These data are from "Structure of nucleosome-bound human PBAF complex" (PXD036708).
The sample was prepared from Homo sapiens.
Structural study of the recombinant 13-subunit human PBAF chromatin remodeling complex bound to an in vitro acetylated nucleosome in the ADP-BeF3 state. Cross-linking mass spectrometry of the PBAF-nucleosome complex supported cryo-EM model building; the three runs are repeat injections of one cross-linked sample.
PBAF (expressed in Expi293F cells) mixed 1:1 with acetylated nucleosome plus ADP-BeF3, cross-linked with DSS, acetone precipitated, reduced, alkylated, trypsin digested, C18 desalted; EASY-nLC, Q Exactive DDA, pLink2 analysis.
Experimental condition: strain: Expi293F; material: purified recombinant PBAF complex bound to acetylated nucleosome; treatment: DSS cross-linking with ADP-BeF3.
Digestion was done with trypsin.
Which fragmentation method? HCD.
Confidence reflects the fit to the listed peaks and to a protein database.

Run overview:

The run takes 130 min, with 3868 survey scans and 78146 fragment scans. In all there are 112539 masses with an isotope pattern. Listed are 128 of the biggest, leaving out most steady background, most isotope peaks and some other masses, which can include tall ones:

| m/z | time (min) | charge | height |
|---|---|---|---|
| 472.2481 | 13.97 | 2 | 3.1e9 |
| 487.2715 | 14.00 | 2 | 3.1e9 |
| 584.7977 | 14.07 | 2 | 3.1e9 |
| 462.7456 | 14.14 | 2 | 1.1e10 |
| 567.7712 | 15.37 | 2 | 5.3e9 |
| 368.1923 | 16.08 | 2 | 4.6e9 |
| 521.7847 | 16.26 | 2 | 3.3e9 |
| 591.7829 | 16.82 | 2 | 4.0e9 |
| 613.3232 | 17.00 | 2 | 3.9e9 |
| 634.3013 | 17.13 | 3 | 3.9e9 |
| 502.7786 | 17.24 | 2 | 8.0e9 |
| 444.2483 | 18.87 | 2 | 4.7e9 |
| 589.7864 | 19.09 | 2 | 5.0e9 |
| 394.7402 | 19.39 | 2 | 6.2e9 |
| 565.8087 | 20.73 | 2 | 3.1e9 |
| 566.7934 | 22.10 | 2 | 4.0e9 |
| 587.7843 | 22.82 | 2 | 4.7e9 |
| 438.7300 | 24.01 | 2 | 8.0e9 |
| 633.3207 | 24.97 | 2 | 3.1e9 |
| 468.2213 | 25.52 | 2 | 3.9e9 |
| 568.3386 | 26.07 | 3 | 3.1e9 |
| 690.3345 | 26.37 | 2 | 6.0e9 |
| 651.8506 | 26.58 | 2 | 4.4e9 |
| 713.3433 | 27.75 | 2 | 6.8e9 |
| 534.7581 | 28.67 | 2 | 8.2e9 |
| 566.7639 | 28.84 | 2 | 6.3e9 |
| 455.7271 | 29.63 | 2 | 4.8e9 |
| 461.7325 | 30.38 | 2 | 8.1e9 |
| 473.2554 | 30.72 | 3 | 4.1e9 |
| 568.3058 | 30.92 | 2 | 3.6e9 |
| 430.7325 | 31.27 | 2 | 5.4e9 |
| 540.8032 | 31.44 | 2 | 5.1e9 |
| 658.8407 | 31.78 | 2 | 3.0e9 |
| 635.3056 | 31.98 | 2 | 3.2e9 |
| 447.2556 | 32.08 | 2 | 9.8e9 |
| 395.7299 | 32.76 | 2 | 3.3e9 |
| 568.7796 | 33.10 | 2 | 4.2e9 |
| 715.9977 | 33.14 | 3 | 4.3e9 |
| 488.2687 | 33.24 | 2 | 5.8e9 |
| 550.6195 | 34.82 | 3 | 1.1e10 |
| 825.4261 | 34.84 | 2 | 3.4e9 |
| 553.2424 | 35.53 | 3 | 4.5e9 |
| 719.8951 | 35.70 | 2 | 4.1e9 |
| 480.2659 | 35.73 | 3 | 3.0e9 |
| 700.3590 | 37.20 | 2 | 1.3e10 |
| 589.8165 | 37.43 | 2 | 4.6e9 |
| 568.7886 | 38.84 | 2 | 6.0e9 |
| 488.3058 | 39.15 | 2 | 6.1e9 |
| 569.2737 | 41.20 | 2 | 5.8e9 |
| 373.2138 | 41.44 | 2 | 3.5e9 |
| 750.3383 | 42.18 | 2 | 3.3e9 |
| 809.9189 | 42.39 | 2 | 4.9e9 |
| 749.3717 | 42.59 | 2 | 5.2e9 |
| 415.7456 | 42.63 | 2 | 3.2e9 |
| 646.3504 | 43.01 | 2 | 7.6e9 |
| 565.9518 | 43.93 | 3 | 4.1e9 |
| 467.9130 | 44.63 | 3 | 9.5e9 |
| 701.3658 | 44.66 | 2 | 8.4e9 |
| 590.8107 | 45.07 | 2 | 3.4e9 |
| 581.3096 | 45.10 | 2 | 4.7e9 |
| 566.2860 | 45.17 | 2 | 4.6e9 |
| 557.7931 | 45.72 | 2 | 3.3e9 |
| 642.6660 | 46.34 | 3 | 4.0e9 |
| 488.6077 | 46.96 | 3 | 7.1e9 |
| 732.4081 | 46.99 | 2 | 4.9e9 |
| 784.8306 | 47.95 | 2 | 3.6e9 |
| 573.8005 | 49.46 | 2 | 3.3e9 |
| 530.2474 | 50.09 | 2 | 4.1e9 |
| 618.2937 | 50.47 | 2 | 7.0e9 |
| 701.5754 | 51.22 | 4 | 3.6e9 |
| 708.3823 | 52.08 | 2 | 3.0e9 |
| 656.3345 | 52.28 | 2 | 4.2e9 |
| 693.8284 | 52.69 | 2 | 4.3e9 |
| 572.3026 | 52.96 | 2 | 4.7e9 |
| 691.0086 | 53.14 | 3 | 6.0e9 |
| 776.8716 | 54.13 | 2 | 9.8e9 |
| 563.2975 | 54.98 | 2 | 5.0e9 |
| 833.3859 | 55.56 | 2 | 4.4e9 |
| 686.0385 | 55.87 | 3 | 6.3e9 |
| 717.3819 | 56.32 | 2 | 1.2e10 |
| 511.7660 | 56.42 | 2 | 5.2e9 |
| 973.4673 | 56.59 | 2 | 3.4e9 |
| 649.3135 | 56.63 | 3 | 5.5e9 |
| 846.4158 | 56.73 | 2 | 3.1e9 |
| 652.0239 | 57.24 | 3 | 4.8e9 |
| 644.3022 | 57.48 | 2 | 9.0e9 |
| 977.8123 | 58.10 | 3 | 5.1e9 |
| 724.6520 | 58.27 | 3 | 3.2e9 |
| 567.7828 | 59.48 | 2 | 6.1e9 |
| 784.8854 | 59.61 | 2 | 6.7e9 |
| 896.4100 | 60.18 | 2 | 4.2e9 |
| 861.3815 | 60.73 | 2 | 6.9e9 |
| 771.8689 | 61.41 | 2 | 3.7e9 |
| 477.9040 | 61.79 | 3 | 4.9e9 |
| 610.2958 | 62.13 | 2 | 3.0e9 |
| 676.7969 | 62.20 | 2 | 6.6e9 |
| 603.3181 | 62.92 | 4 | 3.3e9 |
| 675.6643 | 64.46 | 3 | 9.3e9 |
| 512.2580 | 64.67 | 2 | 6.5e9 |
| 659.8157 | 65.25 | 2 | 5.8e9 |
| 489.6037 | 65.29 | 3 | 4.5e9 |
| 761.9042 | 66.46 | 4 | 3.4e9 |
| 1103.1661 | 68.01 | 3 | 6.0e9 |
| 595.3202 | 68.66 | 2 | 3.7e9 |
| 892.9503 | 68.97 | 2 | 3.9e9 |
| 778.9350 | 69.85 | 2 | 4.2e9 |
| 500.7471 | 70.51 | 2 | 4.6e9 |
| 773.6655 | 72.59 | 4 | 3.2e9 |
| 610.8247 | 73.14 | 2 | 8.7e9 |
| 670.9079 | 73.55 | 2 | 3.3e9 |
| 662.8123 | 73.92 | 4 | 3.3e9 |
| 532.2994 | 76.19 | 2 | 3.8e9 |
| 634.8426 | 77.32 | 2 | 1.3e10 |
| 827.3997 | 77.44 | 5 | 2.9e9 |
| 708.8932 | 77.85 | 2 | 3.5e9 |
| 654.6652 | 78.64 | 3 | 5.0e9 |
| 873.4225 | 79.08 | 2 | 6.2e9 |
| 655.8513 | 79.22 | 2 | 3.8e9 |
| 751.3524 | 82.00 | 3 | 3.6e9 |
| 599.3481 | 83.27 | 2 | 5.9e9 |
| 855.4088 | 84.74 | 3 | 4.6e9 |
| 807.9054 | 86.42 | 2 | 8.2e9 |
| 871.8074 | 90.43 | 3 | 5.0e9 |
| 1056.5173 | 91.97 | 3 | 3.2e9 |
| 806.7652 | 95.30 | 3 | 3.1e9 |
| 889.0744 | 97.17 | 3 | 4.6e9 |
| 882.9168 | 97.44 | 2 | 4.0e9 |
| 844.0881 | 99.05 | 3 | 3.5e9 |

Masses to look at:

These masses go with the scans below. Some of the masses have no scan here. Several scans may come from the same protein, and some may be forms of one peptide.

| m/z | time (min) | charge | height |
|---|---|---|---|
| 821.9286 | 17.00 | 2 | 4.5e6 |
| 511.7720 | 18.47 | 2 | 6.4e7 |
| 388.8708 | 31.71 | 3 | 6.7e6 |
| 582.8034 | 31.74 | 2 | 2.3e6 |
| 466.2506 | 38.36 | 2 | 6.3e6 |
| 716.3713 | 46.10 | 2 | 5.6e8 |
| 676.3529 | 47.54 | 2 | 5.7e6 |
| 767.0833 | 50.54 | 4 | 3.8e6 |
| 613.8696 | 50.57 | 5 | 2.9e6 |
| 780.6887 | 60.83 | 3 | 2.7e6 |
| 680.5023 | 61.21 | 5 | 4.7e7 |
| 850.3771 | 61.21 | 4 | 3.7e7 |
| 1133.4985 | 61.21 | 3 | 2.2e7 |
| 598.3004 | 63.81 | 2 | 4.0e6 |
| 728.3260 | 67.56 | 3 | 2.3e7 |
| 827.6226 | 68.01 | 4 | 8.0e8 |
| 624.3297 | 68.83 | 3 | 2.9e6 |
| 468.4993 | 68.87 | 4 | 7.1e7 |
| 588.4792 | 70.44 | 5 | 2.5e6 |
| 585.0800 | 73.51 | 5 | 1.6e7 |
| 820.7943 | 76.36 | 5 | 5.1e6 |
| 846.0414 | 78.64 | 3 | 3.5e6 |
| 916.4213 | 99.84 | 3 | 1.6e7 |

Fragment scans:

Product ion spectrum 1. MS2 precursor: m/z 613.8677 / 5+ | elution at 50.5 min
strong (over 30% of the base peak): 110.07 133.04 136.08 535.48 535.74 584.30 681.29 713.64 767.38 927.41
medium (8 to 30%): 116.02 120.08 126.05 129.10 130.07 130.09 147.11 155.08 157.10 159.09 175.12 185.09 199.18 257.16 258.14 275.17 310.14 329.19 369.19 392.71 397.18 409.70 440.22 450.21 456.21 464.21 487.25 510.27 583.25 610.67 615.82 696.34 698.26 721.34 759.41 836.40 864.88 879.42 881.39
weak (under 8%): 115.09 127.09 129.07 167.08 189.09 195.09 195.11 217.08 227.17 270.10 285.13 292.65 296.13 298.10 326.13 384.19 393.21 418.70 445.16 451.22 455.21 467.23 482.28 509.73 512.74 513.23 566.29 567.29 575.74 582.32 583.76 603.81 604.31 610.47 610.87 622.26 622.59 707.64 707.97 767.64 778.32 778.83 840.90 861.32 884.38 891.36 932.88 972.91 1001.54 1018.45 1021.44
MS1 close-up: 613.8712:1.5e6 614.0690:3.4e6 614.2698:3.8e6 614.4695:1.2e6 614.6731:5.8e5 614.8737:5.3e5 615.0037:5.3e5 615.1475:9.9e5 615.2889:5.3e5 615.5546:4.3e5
Potential peptides: {"TTGHIWAC(cam)PPSEGDDYIFHC(cam)HPPDQK": "99%"}
Fragment matches:
immonium H	110.07
immonium F	120.08
y(1)-H2O+	129.10
y(1)-NH3+	130.09
immonium C(cam)	133.04
immonium Y	136.08
y(1)+	147.11
immonium W	159.09
b(2)-H2O+	185.09
internal SE-CO	189.09
internal GH	195.09
internal PP	195.11
internal SE	217.08
y(2)-H2O+	257.16
y(2)-NH3+	258.14
internal HC(cam)-CO	270.10
y(2)+	275.17
internal FH	285.13
y(5)++	292.65
internal HC(cam)	298.10
internal PPD	310.14
a(4)+	369.19
b(7)++	384.19
b(4)+	397.18
internal FHC(cam)	445.16
b(8)-H2O++	455.21
b(8)++	464.21
y(4)+	487.25
y(8)++	509.73
b(5)+	510.27
b(9)++	512.74
y(5)-H2O+	566.29
y(5)+	584.30
p-NH3^5	610.47
p-NH3^5 iso1	610.67
p-NH3^5 iso2	610.87
y(17)+++	681.29
b(6)+	696.34
y(18)+++	713.64
b(7)+	767.38
y(14)++	864.88
y(7)+	881.39
b(8)+	927.41
y(16)++	972.91
y(8)+	1018.45
y(17)++	1021.44

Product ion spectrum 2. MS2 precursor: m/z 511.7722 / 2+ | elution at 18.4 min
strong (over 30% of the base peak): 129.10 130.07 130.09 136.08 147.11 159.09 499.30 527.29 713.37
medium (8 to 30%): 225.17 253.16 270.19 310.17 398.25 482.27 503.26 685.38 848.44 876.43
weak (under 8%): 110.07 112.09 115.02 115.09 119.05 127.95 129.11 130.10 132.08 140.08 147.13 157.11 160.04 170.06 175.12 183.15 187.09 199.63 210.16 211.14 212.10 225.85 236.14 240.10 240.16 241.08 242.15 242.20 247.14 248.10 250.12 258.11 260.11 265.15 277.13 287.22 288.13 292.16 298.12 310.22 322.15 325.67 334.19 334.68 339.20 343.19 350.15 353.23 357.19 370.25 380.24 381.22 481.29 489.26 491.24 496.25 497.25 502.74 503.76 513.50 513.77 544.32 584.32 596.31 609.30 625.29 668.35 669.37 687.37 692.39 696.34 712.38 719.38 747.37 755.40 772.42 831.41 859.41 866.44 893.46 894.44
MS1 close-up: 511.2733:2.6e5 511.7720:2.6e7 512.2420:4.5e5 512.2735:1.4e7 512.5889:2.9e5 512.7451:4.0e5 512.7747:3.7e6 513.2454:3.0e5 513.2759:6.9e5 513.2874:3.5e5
Potential peptides: {"RLQEWYK": "99%"}
Fragment matches:
immonium R-NH3	112.09
y(1)-H2O+	129.10
a(1)+	129.11
y(1)-NH3+	130.09
immonium Y	136.08
y(1)+	147.11
immonium W	159.09
internal QE-H2O	240.10
internal LQ	242.15
a(2)+	242.20
b(2)-NH3+	253.16
internal QE	258.11
b(2)+	270.19
y(2)-H2O+	292.16
y(2)+	310.17
internal WY-CO	322.15
internal WY	350.15
b(5)++	357.19
a(3)+	370.25
b(3)-H2O+	380.24
b(3)-NH3+	381.22
b(3)+	398.25
y(3)+	496.25
a(4)+	499.30
p-NH3++	503.26
b(4)+	527.29
y(4)+	625.29
a(5)+	685.38
b(5)-NH3+	696.34
b(5)+	713.37
a(6)+	848.44
b(6)-NH3+	859.41
y(6)+	866.44
b(6)+	876.43

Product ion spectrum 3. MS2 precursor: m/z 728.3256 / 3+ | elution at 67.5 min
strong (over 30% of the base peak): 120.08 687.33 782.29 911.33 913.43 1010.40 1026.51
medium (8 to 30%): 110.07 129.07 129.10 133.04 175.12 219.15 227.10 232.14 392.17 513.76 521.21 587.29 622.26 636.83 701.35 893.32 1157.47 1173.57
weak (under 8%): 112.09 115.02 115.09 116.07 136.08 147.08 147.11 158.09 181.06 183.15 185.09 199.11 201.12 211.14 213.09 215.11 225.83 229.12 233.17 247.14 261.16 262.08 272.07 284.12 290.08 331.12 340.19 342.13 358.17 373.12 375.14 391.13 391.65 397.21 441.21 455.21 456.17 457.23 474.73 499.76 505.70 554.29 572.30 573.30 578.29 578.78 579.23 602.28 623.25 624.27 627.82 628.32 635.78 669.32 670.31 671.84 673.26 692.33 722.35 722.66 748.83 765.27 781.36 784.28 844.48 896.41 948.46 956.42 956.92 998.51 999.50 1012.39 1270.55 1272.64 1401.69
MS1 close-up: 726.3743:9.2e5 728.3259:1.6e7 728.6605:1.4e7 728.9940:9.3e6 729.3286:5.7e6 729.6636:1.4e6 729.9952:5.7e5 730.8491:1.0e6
Potential peptides: {"KNDTLDPELFVEC(cam)TEC(cam)GR": "99%"}
Fragment matches:
immonium R-NH3	112.09
immonium F	120.08
immonium C(cam)	133.04
y(1)-NH3+	158.09
y(1)+	175.12
internal DP-CO	185.09
internal PE-CO	199.11
internal LD-CO	201.12
internal DP	213.09
y(2)-NH3+	215.11
internal FV-CO	219.15
internal PE	227.10
internal LD	229.12
y(2)+	232.14
internal LF-CO	233.17
internal FV	247.14
internal LF	261.16
internal C(cam)T	262.08
internal EC(cam)-H2O	272.07
internal EC(cam)	290.08
internal NDT	331.12
internal PEL	340.19
internal DPE	342.13
b(3)+	358.17
internal EC(cam)T-H2O	373.12
y(3)-NH3+	375.14
internal EC(cam)T	391.13
y(6)++	391.65
y(3)+	392.17
b(4)-H2O+	441.21
internal LDPE	455.21
y(7)++	456.17
y(8)++	505.70
b(9)++	513.76
y(4)+	521.21
b(5)-H2O+	554.29
b(5)+	572.30
b(10)-NH3++	578.78
y(9)++	579.23
b(10)++	587.29
y(5)+	622.26
b(11)-H2O++	627.82
b(11)-NH3++	628.32
y(10)++	635.78
b(11)++	636.83
b(6)-H2O+	669.32
b(6)+	687.33
b(12)++	701.35
y(12)++	748.83
b(13)++	781.36
y(6)+	782.29
y(7)-H2O+	893.32
b(15)++	896.41
y(7)+	911.33
b(8)+	913.43
a(9)+	998.51
y(8)+	1010.40
b(9)+	1026.51
y(9)+	1157.47
b(10)+	1173.57
y(10)+	1270.55
b(11)+	1272.64
b(12)+	1401.69

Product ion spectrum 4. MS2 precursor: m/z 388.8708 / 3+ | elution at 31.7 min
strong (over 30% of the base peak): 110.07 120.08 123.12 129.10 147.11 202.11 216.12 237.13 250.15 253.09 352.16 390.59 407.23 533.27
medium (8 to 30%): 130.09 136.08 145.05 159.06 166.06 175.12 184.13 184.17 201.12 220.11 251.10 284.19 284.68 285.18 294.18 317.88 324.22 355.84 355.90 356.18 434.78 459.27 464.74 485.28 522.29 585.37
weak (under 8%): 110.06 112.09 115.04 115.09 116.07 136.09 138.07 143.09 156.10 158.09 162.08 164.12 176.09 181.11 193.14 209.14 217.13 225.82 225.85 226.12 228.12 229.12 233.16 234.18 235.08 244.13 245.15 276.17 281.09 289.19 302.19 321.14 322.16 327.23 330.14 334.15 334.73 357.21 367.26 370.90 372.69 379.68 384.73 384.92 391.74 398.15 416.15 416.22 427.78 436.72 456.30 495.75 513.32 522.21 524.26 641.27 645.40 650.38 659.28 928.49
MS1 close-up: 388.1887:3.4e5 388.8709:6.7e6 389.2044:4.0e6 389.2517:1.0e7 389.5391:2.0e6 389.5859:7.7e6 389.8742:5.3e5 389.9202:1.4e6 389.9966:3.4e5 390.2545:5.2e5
Potential peptides: {"VHDYKDIFK": "99%"}
Fragment matches:
immonium H	110.07
immonium F	120.08
y(1)-H2O+	129.10
y(1)-NH3+	130.09
immonium Y	136.08
y(1)+	147.11
a(2)+	209.14
b(2)+	237.13
y(2)-H2O+	276.17
y(2)+	294.18
b(5)++	322.16
b(3)-H2O+	334.15
b(3)+	352.16
internal KDI	357.21
b(6)++	379.68
y(6)++	407.23
internal HDY	416.15
y(7)++	464.74
y(4)+	522.29
y(8)-H2O++	524.26
y(8)++	533.27
y(5)+	650.38

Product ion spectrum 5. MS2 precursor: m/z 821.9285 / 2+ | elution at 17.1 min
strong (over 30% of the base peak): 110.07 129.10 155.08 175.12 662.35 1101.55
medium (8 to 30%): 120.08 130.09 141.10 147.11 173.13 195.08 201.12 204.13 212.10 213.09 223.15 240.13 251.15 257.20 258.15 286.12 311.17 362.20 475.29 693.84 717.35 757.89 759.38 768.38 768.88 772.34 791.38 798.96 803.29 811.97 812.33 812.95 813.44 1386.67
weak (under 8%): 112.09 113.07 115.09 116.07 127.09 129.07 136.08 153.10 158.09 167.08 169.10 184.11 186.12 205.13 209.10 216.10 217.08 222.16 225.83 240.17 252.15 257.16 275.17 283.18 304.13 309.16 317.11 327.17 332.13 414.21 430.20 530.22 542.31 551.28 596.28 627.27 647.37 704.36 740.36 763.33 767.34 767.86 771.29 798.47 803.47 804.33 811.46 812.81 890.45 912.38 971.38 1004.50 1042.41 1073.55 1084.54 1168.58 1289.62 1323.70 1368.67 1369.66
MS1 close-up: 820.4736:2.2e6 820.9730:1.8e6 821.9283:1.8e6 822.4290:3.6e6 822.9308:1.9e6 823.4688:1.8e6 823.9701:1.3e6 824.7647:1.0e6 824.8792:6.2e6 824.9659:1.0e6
Potential peptides: {"KKPGMPNVSNDLSQK": "99%"}
Fragment matches:
y(1)-H2O+	129.10
y(1)-NH3+	130.09
y(1)+	147.11
b(2)-NH3+	240.17
y(2)-H2O+	257.16
b(2)+	257.20
y(2)-NH3+	258.15
y(2)+	275.17
internal KPG	283.18
internal PGM	286.12
internal PNV	311.17
internal SND	317.11
y(3)+	362.20
internal KPGM	414.21
internal SNDL	430.20
y(4)+	475.29
b(5)+	542.31
y(10)++	551.28
y(13)++	693.84
y(6)+	704.36
b(14)-NH3++	740.36
y(14)++	757.89
y(7)+	791.38
y(8)+	890.45
y(9)+	1004.50
y(10)-NH3+	1084.54
y(10)+	1101.55
b(11)+	1168.58
y(12)+	1289.62
b(13)+	1368.67
y(13)-NH3+	1369.66
y(13)+	1386.67

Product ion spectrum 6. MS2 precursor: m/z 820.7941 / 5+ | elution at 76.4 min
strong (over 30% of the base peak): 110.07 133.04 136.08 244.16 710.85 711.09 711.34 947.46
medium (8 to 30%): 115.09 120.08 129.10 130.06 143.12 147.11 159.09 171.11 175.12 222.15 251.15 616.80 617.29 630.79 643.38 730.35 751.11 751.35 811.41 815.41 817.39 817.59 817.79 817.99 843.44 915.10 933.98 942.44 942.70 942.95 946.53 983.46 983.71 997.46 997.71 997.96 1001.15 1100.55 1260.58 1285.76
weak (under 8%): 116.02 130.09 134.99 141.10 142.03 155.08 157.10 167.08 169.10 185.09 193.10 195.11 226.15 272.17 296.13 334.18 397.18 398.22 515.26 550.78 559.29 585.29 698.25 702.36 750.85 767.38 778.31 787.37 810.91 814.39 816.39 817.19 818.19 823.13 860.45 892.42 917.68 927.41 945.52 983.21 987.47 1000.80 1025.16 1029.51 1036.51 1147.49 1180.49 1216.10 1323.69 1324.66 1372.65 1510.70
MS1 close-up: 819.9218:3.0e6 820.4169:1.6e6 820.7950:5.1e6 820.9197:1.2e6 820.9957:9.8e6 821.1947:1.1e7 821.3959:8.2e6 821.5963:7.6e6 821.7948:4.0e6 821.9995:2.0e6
Potential peptides: {"LGYTTGHIWAC(cam)PPSEGDDYIFHC(cam)HPPD(-h2o)QKIPKPKR": "35%", "other": "65%"}
Fragment matches:
immonium H	110.07
immonium F	120.08
immonium C(cam)	133.04
immonium Y	136.08
a(2)+	143.12
immonium W	159.09
b(2)+	171.11
y(1)+	175.12
b(3)+	334.18
internal TTGH	397.18
internal IFH	398.22
b(9)++	515.26
b(10)++	550.78
b(11)++	630.79
y(11)++	643.38
a(7)+	702.36
b(7)+	730.35
p-H2O^5	817.19
p-NH3^5	817.39
p-NH3^5 iso1	817.59
p-NH3^5 iso2	817.79
p-NH3^5 iso3	817.99
b(8)+	843.44
y(14)++	860.45
y(23)+++	915.10
y(24)+++	947.46
y(25)+++	1000.80
b(9)+	1029.51
b(10)+	1100.55
b(11)+	1260.58
y(11)+	1285.76

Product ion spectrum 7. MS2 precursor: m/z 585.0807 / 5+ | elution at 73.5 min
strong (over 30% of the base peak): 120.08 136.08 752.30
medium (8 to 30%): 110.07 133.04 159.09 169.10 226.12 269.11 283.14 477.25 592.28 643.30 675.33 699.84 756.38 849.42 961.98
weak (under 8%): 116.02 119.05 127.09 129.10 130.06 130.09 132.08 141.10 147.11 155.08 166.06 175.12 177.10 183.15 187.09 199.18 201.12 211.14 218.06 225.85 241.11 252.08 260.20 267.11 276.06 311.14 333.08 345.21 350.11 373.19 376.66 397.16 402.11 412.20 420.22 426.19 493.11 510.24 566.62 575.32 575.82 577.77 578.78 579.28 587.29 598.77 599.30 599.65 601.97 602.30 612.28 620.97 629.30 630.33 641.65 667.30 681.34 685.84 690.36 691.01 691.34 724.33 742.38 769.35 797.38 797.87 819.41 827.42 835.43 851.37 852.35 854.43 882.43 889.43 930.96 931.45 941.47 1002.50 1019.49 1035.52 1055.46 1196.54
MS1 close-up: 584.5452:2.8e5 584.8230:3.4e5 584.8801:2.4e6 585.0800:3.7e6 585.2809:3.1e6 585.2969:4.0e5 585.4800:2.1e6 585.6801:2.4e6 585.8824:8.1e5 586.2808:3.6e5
Potential peptides: {"MHQIC(cam)VLHHEIIWPAGFVC(cam)DGC(cam)LK isolated at M+1": "99%"}
Fragment matches:
immonium H	110.07
immonium F	120.08
y(1)-H2O+	129.10
y(1)-NH3+	130.09
immonium C(cam)	133.04
internal PA-CO	141.10
y(1)+	147.11
immonium W	159.09
internal PA	169.10
internal GC(cam)	218.06
internal PAG	226.12
a(2)+	241.11
y(2)+	260.20
internal HE	267.11
b(2)+	269.11
internal C(cam)D	276.06
internal C(cam)DG	333.08
internal IC(cam)V	373.19
y(6)++	376.66
b(3)+	397.16
internal WPAG	412.20
y(3)+	420.22
y(7)++	426.19
y(4)+	477.25
internal C(cam)DGC(cam)	493.11
b(4)+	510.24
b(13)+++	566.62
b(9)++	578.78
y(5)+	592.28
y(11)++	612.28
b(16)+++	641.65
b(10)++	643.30
b(11)++	699.84
y(6)+	752.30
b(12)++	756.38
b(6)+	769.35
b(13)++	849.42
y(7)+	851.37
b(7)+	882.43
b(14)-NH3++	889.43
b(16)++	961.98
b(8)+	1019.49
b(17)++	1035.52
y(9)+	1055.46

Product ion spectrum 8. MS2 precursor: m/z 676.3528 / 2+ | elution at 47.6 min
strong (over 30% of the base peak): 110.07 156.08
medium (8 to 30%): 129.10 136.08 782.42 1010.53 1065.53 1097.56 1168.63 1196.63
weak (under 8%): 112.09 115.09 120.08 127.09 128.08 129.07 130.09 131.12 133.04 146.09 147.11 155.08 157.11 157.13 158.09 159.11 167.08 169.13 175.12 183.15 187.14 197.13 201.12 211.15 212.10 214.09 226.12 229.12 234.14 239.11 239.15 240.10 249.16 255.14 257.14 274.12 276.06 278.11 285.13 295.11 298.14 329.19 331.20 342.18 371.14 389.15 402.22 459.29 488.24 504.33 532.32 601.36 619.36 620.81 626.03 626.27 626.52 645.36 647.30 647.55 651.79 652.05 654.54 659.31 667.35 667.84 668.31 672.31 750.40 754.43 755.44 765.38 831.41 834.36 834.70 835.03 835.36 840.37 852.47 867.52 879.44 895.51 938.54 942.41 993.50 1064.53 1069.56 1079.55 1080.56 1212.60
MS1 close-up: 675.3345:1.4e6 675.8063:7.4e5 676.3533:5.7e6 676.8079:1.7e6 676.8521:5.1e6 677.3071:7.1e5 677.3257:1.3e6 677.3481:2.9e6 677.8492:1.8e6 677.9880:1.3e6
Potential peptides: {"RVYISYLDSVH": "99%"}
Fragment matches:
immonium H	110.07
immonium R-NH3	112.09
immonium Y	136.08
y(1)+	156.08
internal IS	201.12
internal LD	229.12
b(2)-NH3+	239.15
y(2)+	255.14
y(3)+	342.18
b(3)-NH3+	402.22
a(4)+	504.33
b(4)+	532.32
p-H2O++	667.35
p-NH3++	667.84
a(6)+	754.43
b(6)+	782.42
b(7)+	895.51
b(8)-NH3+	993.50
b(8)+	1010.53
a(9)+	1069.56
b(9)-H2O+	1079.55
b(9)-H2O+ iso1	1080.56
b(9)+	1097.56
a(10)+	1168.63
b(10)+	1196.63

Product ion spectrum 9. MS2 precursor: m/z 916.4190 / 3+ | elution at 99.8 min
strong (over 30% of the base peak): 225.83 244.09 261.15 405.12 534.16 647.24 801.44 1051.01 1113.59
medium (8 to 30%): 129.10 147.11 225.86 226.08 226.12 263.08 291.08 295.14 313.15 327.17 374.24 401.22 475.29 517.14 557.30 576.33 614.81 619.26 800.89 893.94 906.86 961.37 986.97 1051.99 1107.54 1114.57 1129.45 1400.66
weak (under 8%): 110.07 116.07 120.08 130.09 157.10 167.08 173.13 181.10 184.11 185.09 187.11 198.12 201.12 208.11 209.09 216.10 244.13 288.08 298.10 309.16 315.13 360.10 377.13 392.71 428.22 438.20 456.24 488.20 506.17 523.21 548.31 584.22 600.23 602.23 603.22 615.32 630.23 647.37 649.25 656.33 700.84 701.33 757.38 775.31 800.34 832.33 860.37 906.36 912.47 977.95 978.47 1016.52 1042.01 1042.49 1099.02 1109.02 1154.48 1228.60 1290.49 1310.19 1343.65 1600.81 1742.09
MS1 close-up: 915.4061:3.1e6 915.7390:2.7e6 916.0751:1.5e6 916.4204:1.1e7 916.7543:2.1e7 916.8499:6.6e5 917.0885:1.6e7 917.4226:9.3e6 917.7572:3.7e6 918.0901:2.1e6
Potential peptides: {"C(pyrocam)FNEIQGESVSLGDDPSQPQTTINK": "75%", "other": "25%"}
Fragment matches:
immonium F	120.08
y(1)-H2O+	129.10
y(1)-NH3+	130.09
y(1)+	147.11
internal PS-CO	157.10
internal PS-H2O	167.08
internal SL-CO	173.13
internal PS	185.09
internal SV	187.11
internal QP-CO	198.12
internal SL	201.12
internal SQ	216.10
internal NE-H2O	226.08
internal QP	226.12
internal NE	244.09
y(2)-NH3+	244.13
y(2)+	261.15
a(2)+	263.08
internal GDD	288.08
b(2)+	291.08
internal PSQ-H2O	295.14
internal PQT-H2O	309.16
internal PSQ	313.15
internal QGE	315.13
internal PQT	327.17
y(3)+	374.24
a(3)+	377.13
y(7)-NH3++	392.71
y(7)++	401.22
b(3)+	405.12
y(8)-H2O++	456.24
y(4)+	475.29
a(4)+	506.17
b(4)-NH3+	517.14
b(4)+	534.16
y(10)++	557.30
y(5)+	576.33
y(11)++	614.81
a(5)+	619.26
b(5)-NH3+	630.23
b(5)+	647.24
y(13)++	700.84
y(14)++	757.38
b(6)+	775.31
y(15)++	800.89
y(7)+	801.44
b(7)+	832.33
y(17)++	893.94
y(8)-NH3+	912.47
b(8)+	961.37
y(19)-H2O++	977.95
y(19)-NH3++	978.47
y(19)++	986.97
y(20)-H2O++	1042.01
y(20)-NH3++	1042.49
y(20)++	1051.01
y(21)-NH3++	1099.02
y(21)++	1107.54
y(10)+	1113.59
b(10)-H2O+	1129.45
y(11)+	1228.60
y(12)+	1343.65
y(13)+	1400.66

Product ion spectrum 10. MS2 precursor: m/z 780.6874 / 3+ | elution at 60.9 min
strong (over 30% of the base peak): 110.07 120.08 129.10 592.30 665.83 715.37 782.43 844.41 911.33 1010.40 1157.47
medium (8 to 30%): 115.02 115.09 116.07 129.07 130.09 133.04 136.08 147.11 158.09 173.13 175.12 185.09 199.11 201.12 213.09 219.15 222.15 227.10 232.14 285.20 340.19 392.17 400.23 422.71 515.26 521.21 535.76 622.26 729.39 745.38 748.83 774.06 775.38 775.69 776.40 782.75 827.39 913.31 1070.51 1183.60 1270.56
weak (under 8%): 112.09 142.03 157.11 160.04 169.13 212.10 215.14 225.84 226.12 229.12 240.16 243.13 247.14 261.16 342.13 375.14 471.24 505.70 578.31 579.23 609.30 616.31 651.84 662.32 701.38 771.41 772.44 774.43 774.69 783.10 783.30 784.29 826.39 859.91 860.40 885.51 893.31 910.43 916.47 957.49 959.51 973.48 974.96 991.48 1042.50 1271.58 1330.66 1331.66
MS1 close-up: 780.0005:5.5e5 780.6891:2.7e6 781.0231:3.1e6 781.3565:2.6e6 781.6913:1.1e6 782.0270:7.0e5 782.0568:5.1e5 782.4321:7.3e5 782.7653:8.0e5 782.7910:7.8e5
Compared with scan 3, this peptide measures about 157.09 Da heavier. Shared peaks include scan 3's y(4)+, y(5)+, y(7)+, y(8)+, y(8)++, y(9)+, y(10)+ and y(12)++. Moved by the same mass: that scan's b(3)+ to 515.26 (b(4)+ here), b(5)+ to 729.39 (b(6)+ here), b(6)+ to 844.41 (b(7)+ here), b(8)+ to 1070.51 (b(9)+ here), b(9)+ to 1183.60 (b(10)+ here).
Potential peptides: {"RKN(deam)DTLDPELFVEC(cam)TEC(cam)GR": "98%"}
Fragment matches:
immonium R-NH3	112.09
immonium F	120.08
immonium C(cam)	133.04
y(1)-H2O+	157.11
y(1)-NH3+	158.09
y(1)+	175.12
internal DP-CO	185.09
internal PE-CO	199.11
internal LD-CO	201.12
internal DP	213.09
internal TL	215.14
internal FV-CO	219.15
internal PE	227.10
internal LD	229.12
y(2)+	232.14
internal EL	243.13
internal FV	247.14
internal LF	261.16
b(2)+	285.20
internal PEL	340.19
internal DPE	342.13
y(3)-NH3+	375.14
y(3)+	392.17
b(3)+	400.23
b(7)++	422.71
b(8)++	471.24
y(8)++	505.70
b(4)+	515.26
y(4)+	521.21
b(9)++	535.76
b(10)++	592.30
b(5)+	616.31
y(5)+	622.26
b(11)++	665.83
b(12)++	715.37
b(6)+	729.39
y(12)++	748.83
p-H2O+++	774.69
b(7)-H2O+	826.39
b(7)-NH3+	827.39
b(7)+	844.41
b(14)++	859.91
y(7)-H2O+	893.31
b(15)++	910.43
y(7)+	911.33
b(16)++	974.96
y(8)+	1010.40
b(9)+	1070.51
y(9)+	1157.47
b(10)+	1183.60
y(10)+	1270.56
b(11)+	1330.66
b(11)+ iso1	1331.66

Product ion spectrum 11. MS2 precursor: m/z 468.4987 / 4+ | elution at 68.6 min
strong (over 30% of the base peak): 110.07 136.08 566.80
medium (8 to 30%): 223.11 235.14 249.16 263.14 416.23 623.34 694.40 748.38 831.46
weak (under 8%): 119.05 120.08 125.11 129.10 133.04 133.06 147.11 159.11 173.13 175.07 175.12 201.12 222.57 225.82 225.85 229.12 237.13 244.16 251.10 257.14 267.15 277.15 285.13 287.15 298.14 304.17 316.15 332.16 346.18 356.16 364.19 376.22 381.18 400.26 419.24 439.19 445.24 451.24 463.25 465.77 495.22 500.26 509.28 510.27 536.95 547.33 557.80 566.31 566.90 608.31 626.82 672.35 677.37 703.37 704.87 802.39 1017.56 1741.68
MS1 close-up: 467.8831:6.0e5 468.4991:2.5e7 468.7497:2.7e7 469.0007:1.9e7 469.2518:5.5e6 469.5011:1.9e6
Potential peptides: {"VYISYLDSVHFFRPK": "99%"}
Fragment matches:
immonium H	110.07
immonium F	120.08
y(1)-H2O+	129.10
immonium Y	136.08
y(1)+	147.11
internal IS-CO	173.13
internal IS	201.12
internal SY-CO	223.11
internal LD	229.12
a(2)+	235.14
internal VH	237.13
y(2)+	244.16
internal YI-CO	249.16
internal SY	251.10
internal HF-CO	257.14
b(2)+	263.14
internal YI	277.15
internal HF	285.13
internal LDS-H2O	298.14
internal LDS	316.15
internal YIS-H2O	346.18
internal YIS	364.19
b(3)+	376.22
y(3)+	400.26
y(6)++	416.23
internal DSVH	439.19
b(4)-H2O+	445.24
internal FFR	451.24
b(4)+	463.25
y(7)++	465.77
y(8)++	509.28
y(13)+++	536.95
y(4)+	547.33
y(9)-H2O++	557.80
y(9)++	566.80
b(5)-H2O+	608.31
y(10)++	623.34
y(5)-NH3+	677.37
y(5)+	694.40
y(11)++	704.87
y(12)++	748.38
y(6)+	831.46
y(8)+	1017.56

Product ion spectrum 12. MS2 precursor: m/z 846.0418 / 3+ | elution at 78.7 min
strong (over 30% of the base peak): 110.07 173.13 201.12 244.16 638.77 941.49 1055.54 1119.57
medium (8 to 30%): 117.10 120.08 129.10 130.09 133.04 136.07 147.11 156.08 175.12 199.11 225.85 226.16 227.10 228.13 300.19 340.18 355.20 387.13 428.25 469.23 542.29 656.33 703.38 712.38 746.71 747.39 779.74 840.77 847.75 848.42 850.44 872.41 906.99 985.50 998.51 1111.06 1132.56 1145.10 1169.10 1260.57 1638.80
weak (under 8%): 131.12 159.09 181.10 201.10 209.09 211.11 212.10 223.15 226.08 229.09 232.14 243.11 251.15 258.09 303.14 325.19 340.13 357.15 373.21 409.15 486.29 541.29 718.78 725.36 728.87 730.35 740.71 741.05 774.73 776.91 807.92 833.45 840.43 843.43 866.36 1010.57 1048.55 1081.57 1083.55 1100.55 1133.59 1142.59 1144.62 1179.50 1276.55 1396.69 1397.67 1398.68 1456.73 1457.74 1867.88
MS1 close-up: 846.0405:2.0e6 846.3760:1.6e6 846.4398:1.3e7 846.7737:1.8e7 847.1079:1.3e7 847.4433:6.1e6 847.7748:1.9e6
Potential peptides: {"LGYTTGHIWAC(cam)PPSEGDDYIFH": "90%"}
Fragment matches:
immonium H	110.07
immonium F	120.08
immonium C(cam)	133.04
immonium Y	136.07
y(1)+	156.08
immonium W	159.09
y(2)+	303.14
y(11)++	638.77
y(12)++	718.78
b(7)+	730.35
b(8)+	843.43
y(7)+	866.36
b(10)+	1100.55
y(10)+	1179.50
b(11)+	1260.57
y(11)+	1276.55

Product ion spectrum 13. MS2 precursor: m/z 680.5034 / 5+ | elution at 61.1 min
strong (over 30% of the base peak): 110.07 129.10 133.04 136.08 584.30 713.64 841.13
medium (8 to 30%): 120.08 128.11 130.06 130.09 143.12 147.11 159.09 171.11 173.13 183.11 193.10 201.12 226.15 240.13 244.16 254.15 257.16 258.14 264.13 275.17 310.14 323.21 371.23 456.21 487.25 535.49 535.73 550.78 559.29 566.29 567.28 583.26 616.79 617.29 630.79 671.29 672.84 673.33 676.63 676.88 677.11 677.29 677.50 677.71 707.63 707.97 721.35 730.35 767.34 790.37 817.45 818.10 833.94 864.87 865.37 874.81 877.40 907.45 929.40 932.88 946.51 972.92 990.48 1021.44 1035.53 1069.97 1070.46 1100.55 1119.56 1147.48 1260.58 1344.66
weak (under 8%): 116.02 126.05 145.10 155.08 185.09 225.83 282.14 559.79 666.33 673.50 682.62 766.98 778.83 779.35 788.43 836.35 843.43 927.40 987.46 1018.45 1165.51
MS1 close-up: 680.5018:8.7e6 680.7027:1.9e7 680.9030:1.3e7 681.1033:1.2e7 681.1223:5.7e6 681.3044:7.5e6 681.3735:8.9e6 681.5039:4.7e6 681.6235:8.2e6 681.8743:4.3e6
Compared with scan 1, this peptide measures about 333.18 Da heavier. Recurring here: that scan's y(2)+, y(4)+, y(5)+, y(8)+, y(14)++, y(16)++, y(17)++ and y(18)+++. Shifted by that mass, divided by the ion's charge: scan 1's b(4)+ to 730.35 (b(7)+ here), b(5)+ to 843.43 (b(8)+ here), b(7)+ to 1100.55 (b(10)+ here), b(7)++ to 550.78 (b(10)++ here), b(8)+ to 1260.58 (b(11)+ here).
Potential peptides: {"LGYTTGHIWAC(cam)PPSEGDDYIFHC(cam)HPPDQK": "99%"}
Fragment matches:
immonium H	110.07
immonium F	120.08
y(1)-H2O+	129.10
y(1)-NH3+	130.09
immonium C(cam)	133.04
immonium Y	136.08
a(2)+	143.12
y(1)+	147.11
immonium W	159.09
b(2)+	171.11
internal PS	185.09
y(2)-H2O+	257.16
y(2)-NH3+	258.14
internal PPS-H2O	264.13
y(2)+	275.17
internal PPS	282.14
internal PPD	310.14
y(4)+	487.25
b(10)++	550.78
y(5)-H2O+	566.29
y(5)-NH3+	567.28
y(9)++	583.26
y(5)+	584.30
b(11)++	630.79
p-NH3^5	677.11
y(18)+++	713.64
y(6)+	721.35
b(7)+	730.35
y(19)+++	766.98
y(13)++	836.35
b(8)+	843.43
y(14)++	864.87
y(14)++ iso1	865.37
y(15)++	929.40
y(16)++	972.92
y(8)+	1018.45
y(17)++	1021.44
y(18)++	1069.97
b(10)+	1100.55
y(9)+	1165.51
b(11)+	1260.58

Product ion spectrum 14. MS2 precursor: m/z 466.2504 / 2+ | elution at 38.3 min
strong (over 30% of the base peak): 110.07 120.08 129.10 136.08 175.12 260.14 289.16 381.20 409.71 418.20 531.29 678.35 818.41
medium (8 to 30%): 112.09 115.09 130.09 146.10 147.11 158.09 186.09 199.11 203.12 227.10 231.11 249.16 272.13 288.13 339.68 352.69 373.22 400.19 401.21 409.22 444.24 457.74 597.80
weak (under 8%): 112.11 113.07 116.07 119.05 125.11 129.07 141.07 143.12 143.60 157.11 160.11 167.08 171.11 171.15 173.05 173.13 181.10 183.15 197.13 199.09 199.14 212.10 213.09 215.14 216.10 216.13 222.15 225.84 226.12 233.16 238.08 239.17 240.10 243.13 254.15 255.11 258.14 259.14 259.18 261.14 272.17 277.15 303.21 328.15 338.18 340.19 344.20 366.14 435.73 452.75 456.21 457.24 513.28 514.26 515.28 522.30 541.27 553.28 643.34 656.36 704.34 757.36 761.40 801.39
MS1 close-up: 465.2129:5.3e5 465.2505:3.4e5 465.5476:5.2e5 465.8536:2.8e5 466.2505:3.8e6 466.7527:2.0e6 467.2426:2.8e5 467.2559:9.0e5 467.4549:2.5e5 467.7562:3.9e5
Potential peptides: {"LGT(-h2o)FLENR": "90%"}
Fragment matches:
immonium R-NH3	112.09
internal GT(-h2o)-CO	113.07
immonium F	120.08
internal GT(-h2o)	141.07
a(2)+	143.12
y(1)-H2O+	157.11
y(1)-NH3+	158.09
b(2)+	171.11
y(1)+	175.12
internal T(-h2o)F-CO	203.12
internal LE-CO	215.14
internal T(-h2o)F	231.11
internal LE	243.13
b(3)+	254.15
y(2)-NH3+	272.13
internal GT(-h2o)F	288.13
y(2)+	289.16
y(5)++	339.68
internal T(-h2o)FL	344.20
y(6)++	381.20
y(3)-H2O+	400.19
y(7)++	409.71
y(3)+	418.20
p-H2O++	457.24
p-NH3++	457.74
y(4)-H2O+	513.28
y(4)-NH3+	514.26
y(4)+	531.29
y(5)+	678.35
y(6)+	761.40
y(7)-NH3+	801.39
y(7)+	818.41

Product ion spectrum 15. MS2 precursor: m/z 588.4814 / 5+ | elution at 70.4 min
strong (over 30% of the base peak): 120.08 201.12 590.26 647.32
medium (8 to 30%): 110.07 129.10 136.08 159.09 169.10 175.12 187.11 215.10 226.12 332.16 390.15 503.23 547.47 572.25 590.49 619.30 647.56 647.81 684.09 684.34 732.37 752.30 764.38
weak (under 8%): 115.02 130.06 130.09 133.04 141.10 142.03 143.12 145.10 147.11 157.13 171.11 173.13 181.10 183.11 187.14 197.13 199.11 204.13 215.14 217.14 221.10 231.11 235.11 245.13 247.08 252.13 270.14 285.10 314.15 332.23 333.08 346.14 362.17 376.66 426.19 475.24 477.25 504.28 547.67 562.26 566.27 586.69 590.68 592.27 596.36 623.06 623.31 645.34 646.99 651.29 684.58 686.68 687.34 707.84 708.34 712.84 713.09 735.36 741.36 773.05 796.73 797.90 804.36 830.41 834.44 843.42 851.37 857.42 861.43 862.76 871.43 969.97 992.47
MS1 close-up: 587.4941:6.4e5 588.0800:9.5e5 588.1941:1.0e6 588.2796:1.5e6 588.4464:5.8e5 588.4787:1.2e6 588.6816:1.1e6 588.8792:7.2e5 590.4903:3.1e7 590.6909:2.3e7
Potential peptides: {"M(ox)HQIC(cam)VLHHEIIWPAGFVC(cam)DGC(cam)LK isolated at M+2": "90%"}
Fragment matches:
immonium H	110.07
immonium F	120.08
y(1)-H2O+	129.10
y(1)-NH3+	130.09
immonium C(cam)	133.04
y(1)+	147.11
immonium W	159.09
b(2)-CH4SO+	221.10
internal PAG	226.12
b(2)+	285.10
internal C(cam)DG	333.08
y(6)++	376.66
y(7)++	426.19
y(4)+	477.25
y(5)+	592.27
b(16)+++	646.99
b(16)+++ iso1	647.32
b(10)++	651.29
b(11)++	707.84
b(11)++ iso1	708.34
y(6)+	752.30
b(12)++	764.38
y(7)+	851.37
b(13)++	857.42
b(16)++	969.97

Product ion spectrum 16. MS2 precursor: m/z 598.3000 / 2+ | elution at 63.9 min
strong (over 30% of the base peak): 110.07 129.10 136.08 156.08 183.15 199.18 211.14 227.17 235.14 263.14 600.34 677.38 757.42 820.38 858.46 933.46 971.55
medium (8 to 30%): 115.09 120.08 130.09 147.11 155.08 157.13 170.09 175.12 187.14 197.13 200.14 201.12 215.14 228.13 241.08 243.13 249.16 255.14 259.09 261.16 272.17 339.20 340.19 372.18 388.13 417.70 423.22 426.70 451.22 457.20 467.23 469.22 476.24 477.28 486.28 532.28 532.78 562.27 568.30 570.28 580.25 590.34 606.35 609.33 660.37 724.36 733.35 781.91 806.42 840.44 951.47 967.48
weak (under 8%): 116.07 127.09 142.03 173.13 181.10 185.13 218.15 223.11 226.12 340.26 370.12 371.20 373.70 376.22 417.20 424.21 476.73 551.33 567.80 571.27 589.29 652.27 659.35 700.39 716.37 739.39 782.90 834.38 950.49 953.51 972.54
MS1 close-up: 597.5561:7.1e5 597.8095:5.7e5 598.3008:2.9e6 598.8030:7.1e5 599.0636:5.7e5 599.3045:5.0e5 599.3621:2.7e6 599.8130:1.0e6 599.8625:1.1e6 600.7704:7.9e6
Relative to scan 8, this peptide measures about 156.11 Da lighter. Shared peaks include that scan's y(1)+ and y(2)+. Shifted by that mass: that scan's b(4)+ to 376.22 (b(3)+ here), b(7)+ to 739.39 (b(6)+ here).
Potential peptides: {"VYISYLDSVH": "99%"}
Fragment matches:
immonium H	110.07
immonium Y	136.08
y(1)+	156.08
a(2)+	235.14
y(2)+	255.14
b(2)+	263.14
b(3)+	376.22
y(4)+	457.20
y(8)++	467.23
y(5)+	570.28
p-H2O++	589.29
y(6)+	733.35
b(6)+	739.39
y(7)+	820.38
y(8)+	933.46

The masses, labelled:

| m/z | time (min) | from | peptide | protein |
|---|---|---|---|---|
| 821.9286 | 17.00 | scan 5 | KKPGMPNVSNDLSQK | EP300 |
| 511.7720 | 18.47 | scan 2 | RLQEWYK | EP300 (or a close relative) |
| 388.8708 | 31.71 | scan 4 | VHDYKDIFK | EP300 |
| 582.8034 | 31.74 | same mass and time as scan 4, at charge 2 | VHDYKDIFK | EP300 |
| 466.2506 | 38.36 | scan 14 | LGT(-h2o)FLENR | EP300 |
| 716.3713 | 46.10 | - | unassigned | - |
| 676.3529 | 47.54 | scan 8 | RVYISYLDSVH | EP300 |
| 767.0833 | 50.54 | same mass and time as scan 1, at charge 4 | TTGHIWAC(cam)PPSEGDDYIFHC(cam)HPPDQK | EP300 |
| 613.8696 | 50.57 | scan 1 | TTGHIWAC(cam)PPSEGDDYIFHC(cam)HPPDQK | EP300 |
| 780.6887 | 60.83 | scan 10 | RKN(deam)DTLDPELFVEC(cam)TEC(cam)GR | EP300 |
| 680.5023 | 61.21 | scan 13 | LGYTTGHIWAC(cam)PPSEGDDYIFHC(cam)HPPDQK | EP300 |
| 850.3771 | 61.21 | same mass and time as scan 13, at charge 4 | LGYTTGHIWAC(cam)PPSEGDDYIFHC(cam)HPPDQK | EP300 |
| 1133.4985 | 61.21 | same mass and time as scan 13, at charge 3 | LGYTTGHIWAC(cam)PPSEGDDYIFHC(cam)HPPDQK | EP300 |
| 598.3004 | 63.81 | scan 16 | VYISYLDSVH | EP300 |
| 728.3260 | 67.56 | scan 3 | KNDTLDPELFVEC(cam)TEC(cam)GR | EP300 |
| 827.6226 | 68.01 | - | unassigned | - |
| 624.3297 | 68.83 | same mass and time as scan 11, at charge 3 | VYISYLDSVHFFRPK | EP300 |
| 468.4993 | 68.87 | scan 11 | VYISYLDSVHFFRPK | EP300 |
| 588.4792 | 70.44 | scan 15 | M(ox)HQIC(cam)VLHHEIIWPAGFVC(cam)DGC(cam)LK isolated at M+2 | EP300 |
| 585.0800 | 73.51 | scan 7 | MHQIC(cam)VLHHEIIWPAGFVC(cam)DGC(cam)LK isolated at M+1 | EP300 |
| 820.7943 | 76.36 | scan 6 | LGYTTGHIWAC(cam)PPSEGDDYIFHC(cam)HPPD(-h2o)QKIPKPKR (only a guess) | EP300, if the peptide is right |
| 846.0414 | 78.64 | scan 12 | LGYTTGHIWAC(cam)PPSEGDDYIFH | EP300 |
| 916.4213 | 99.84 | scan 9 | C(pyrocam)FNEIQGESVSLGDDPSQPQTTINK (uncertain) | EP300, if the peptide is right |

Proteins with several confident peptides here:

- Scans 1, 2, 3, 4, 5, 7, 8, 10, 11, 12, 13, 14, 15 and 16: 13 peptides of Histone acetyltransferase p300 (EP300, Q09472). These scans cover residues 1234-1252, 1254-1277, 1298-1305, 1392-1407, 1428-1456, 1462-1468, 1480-1488 and 1569-1583 of its 2414 residues. 1 of the peptides could also come from a close relative. Scans 6 and 9 may belong here too.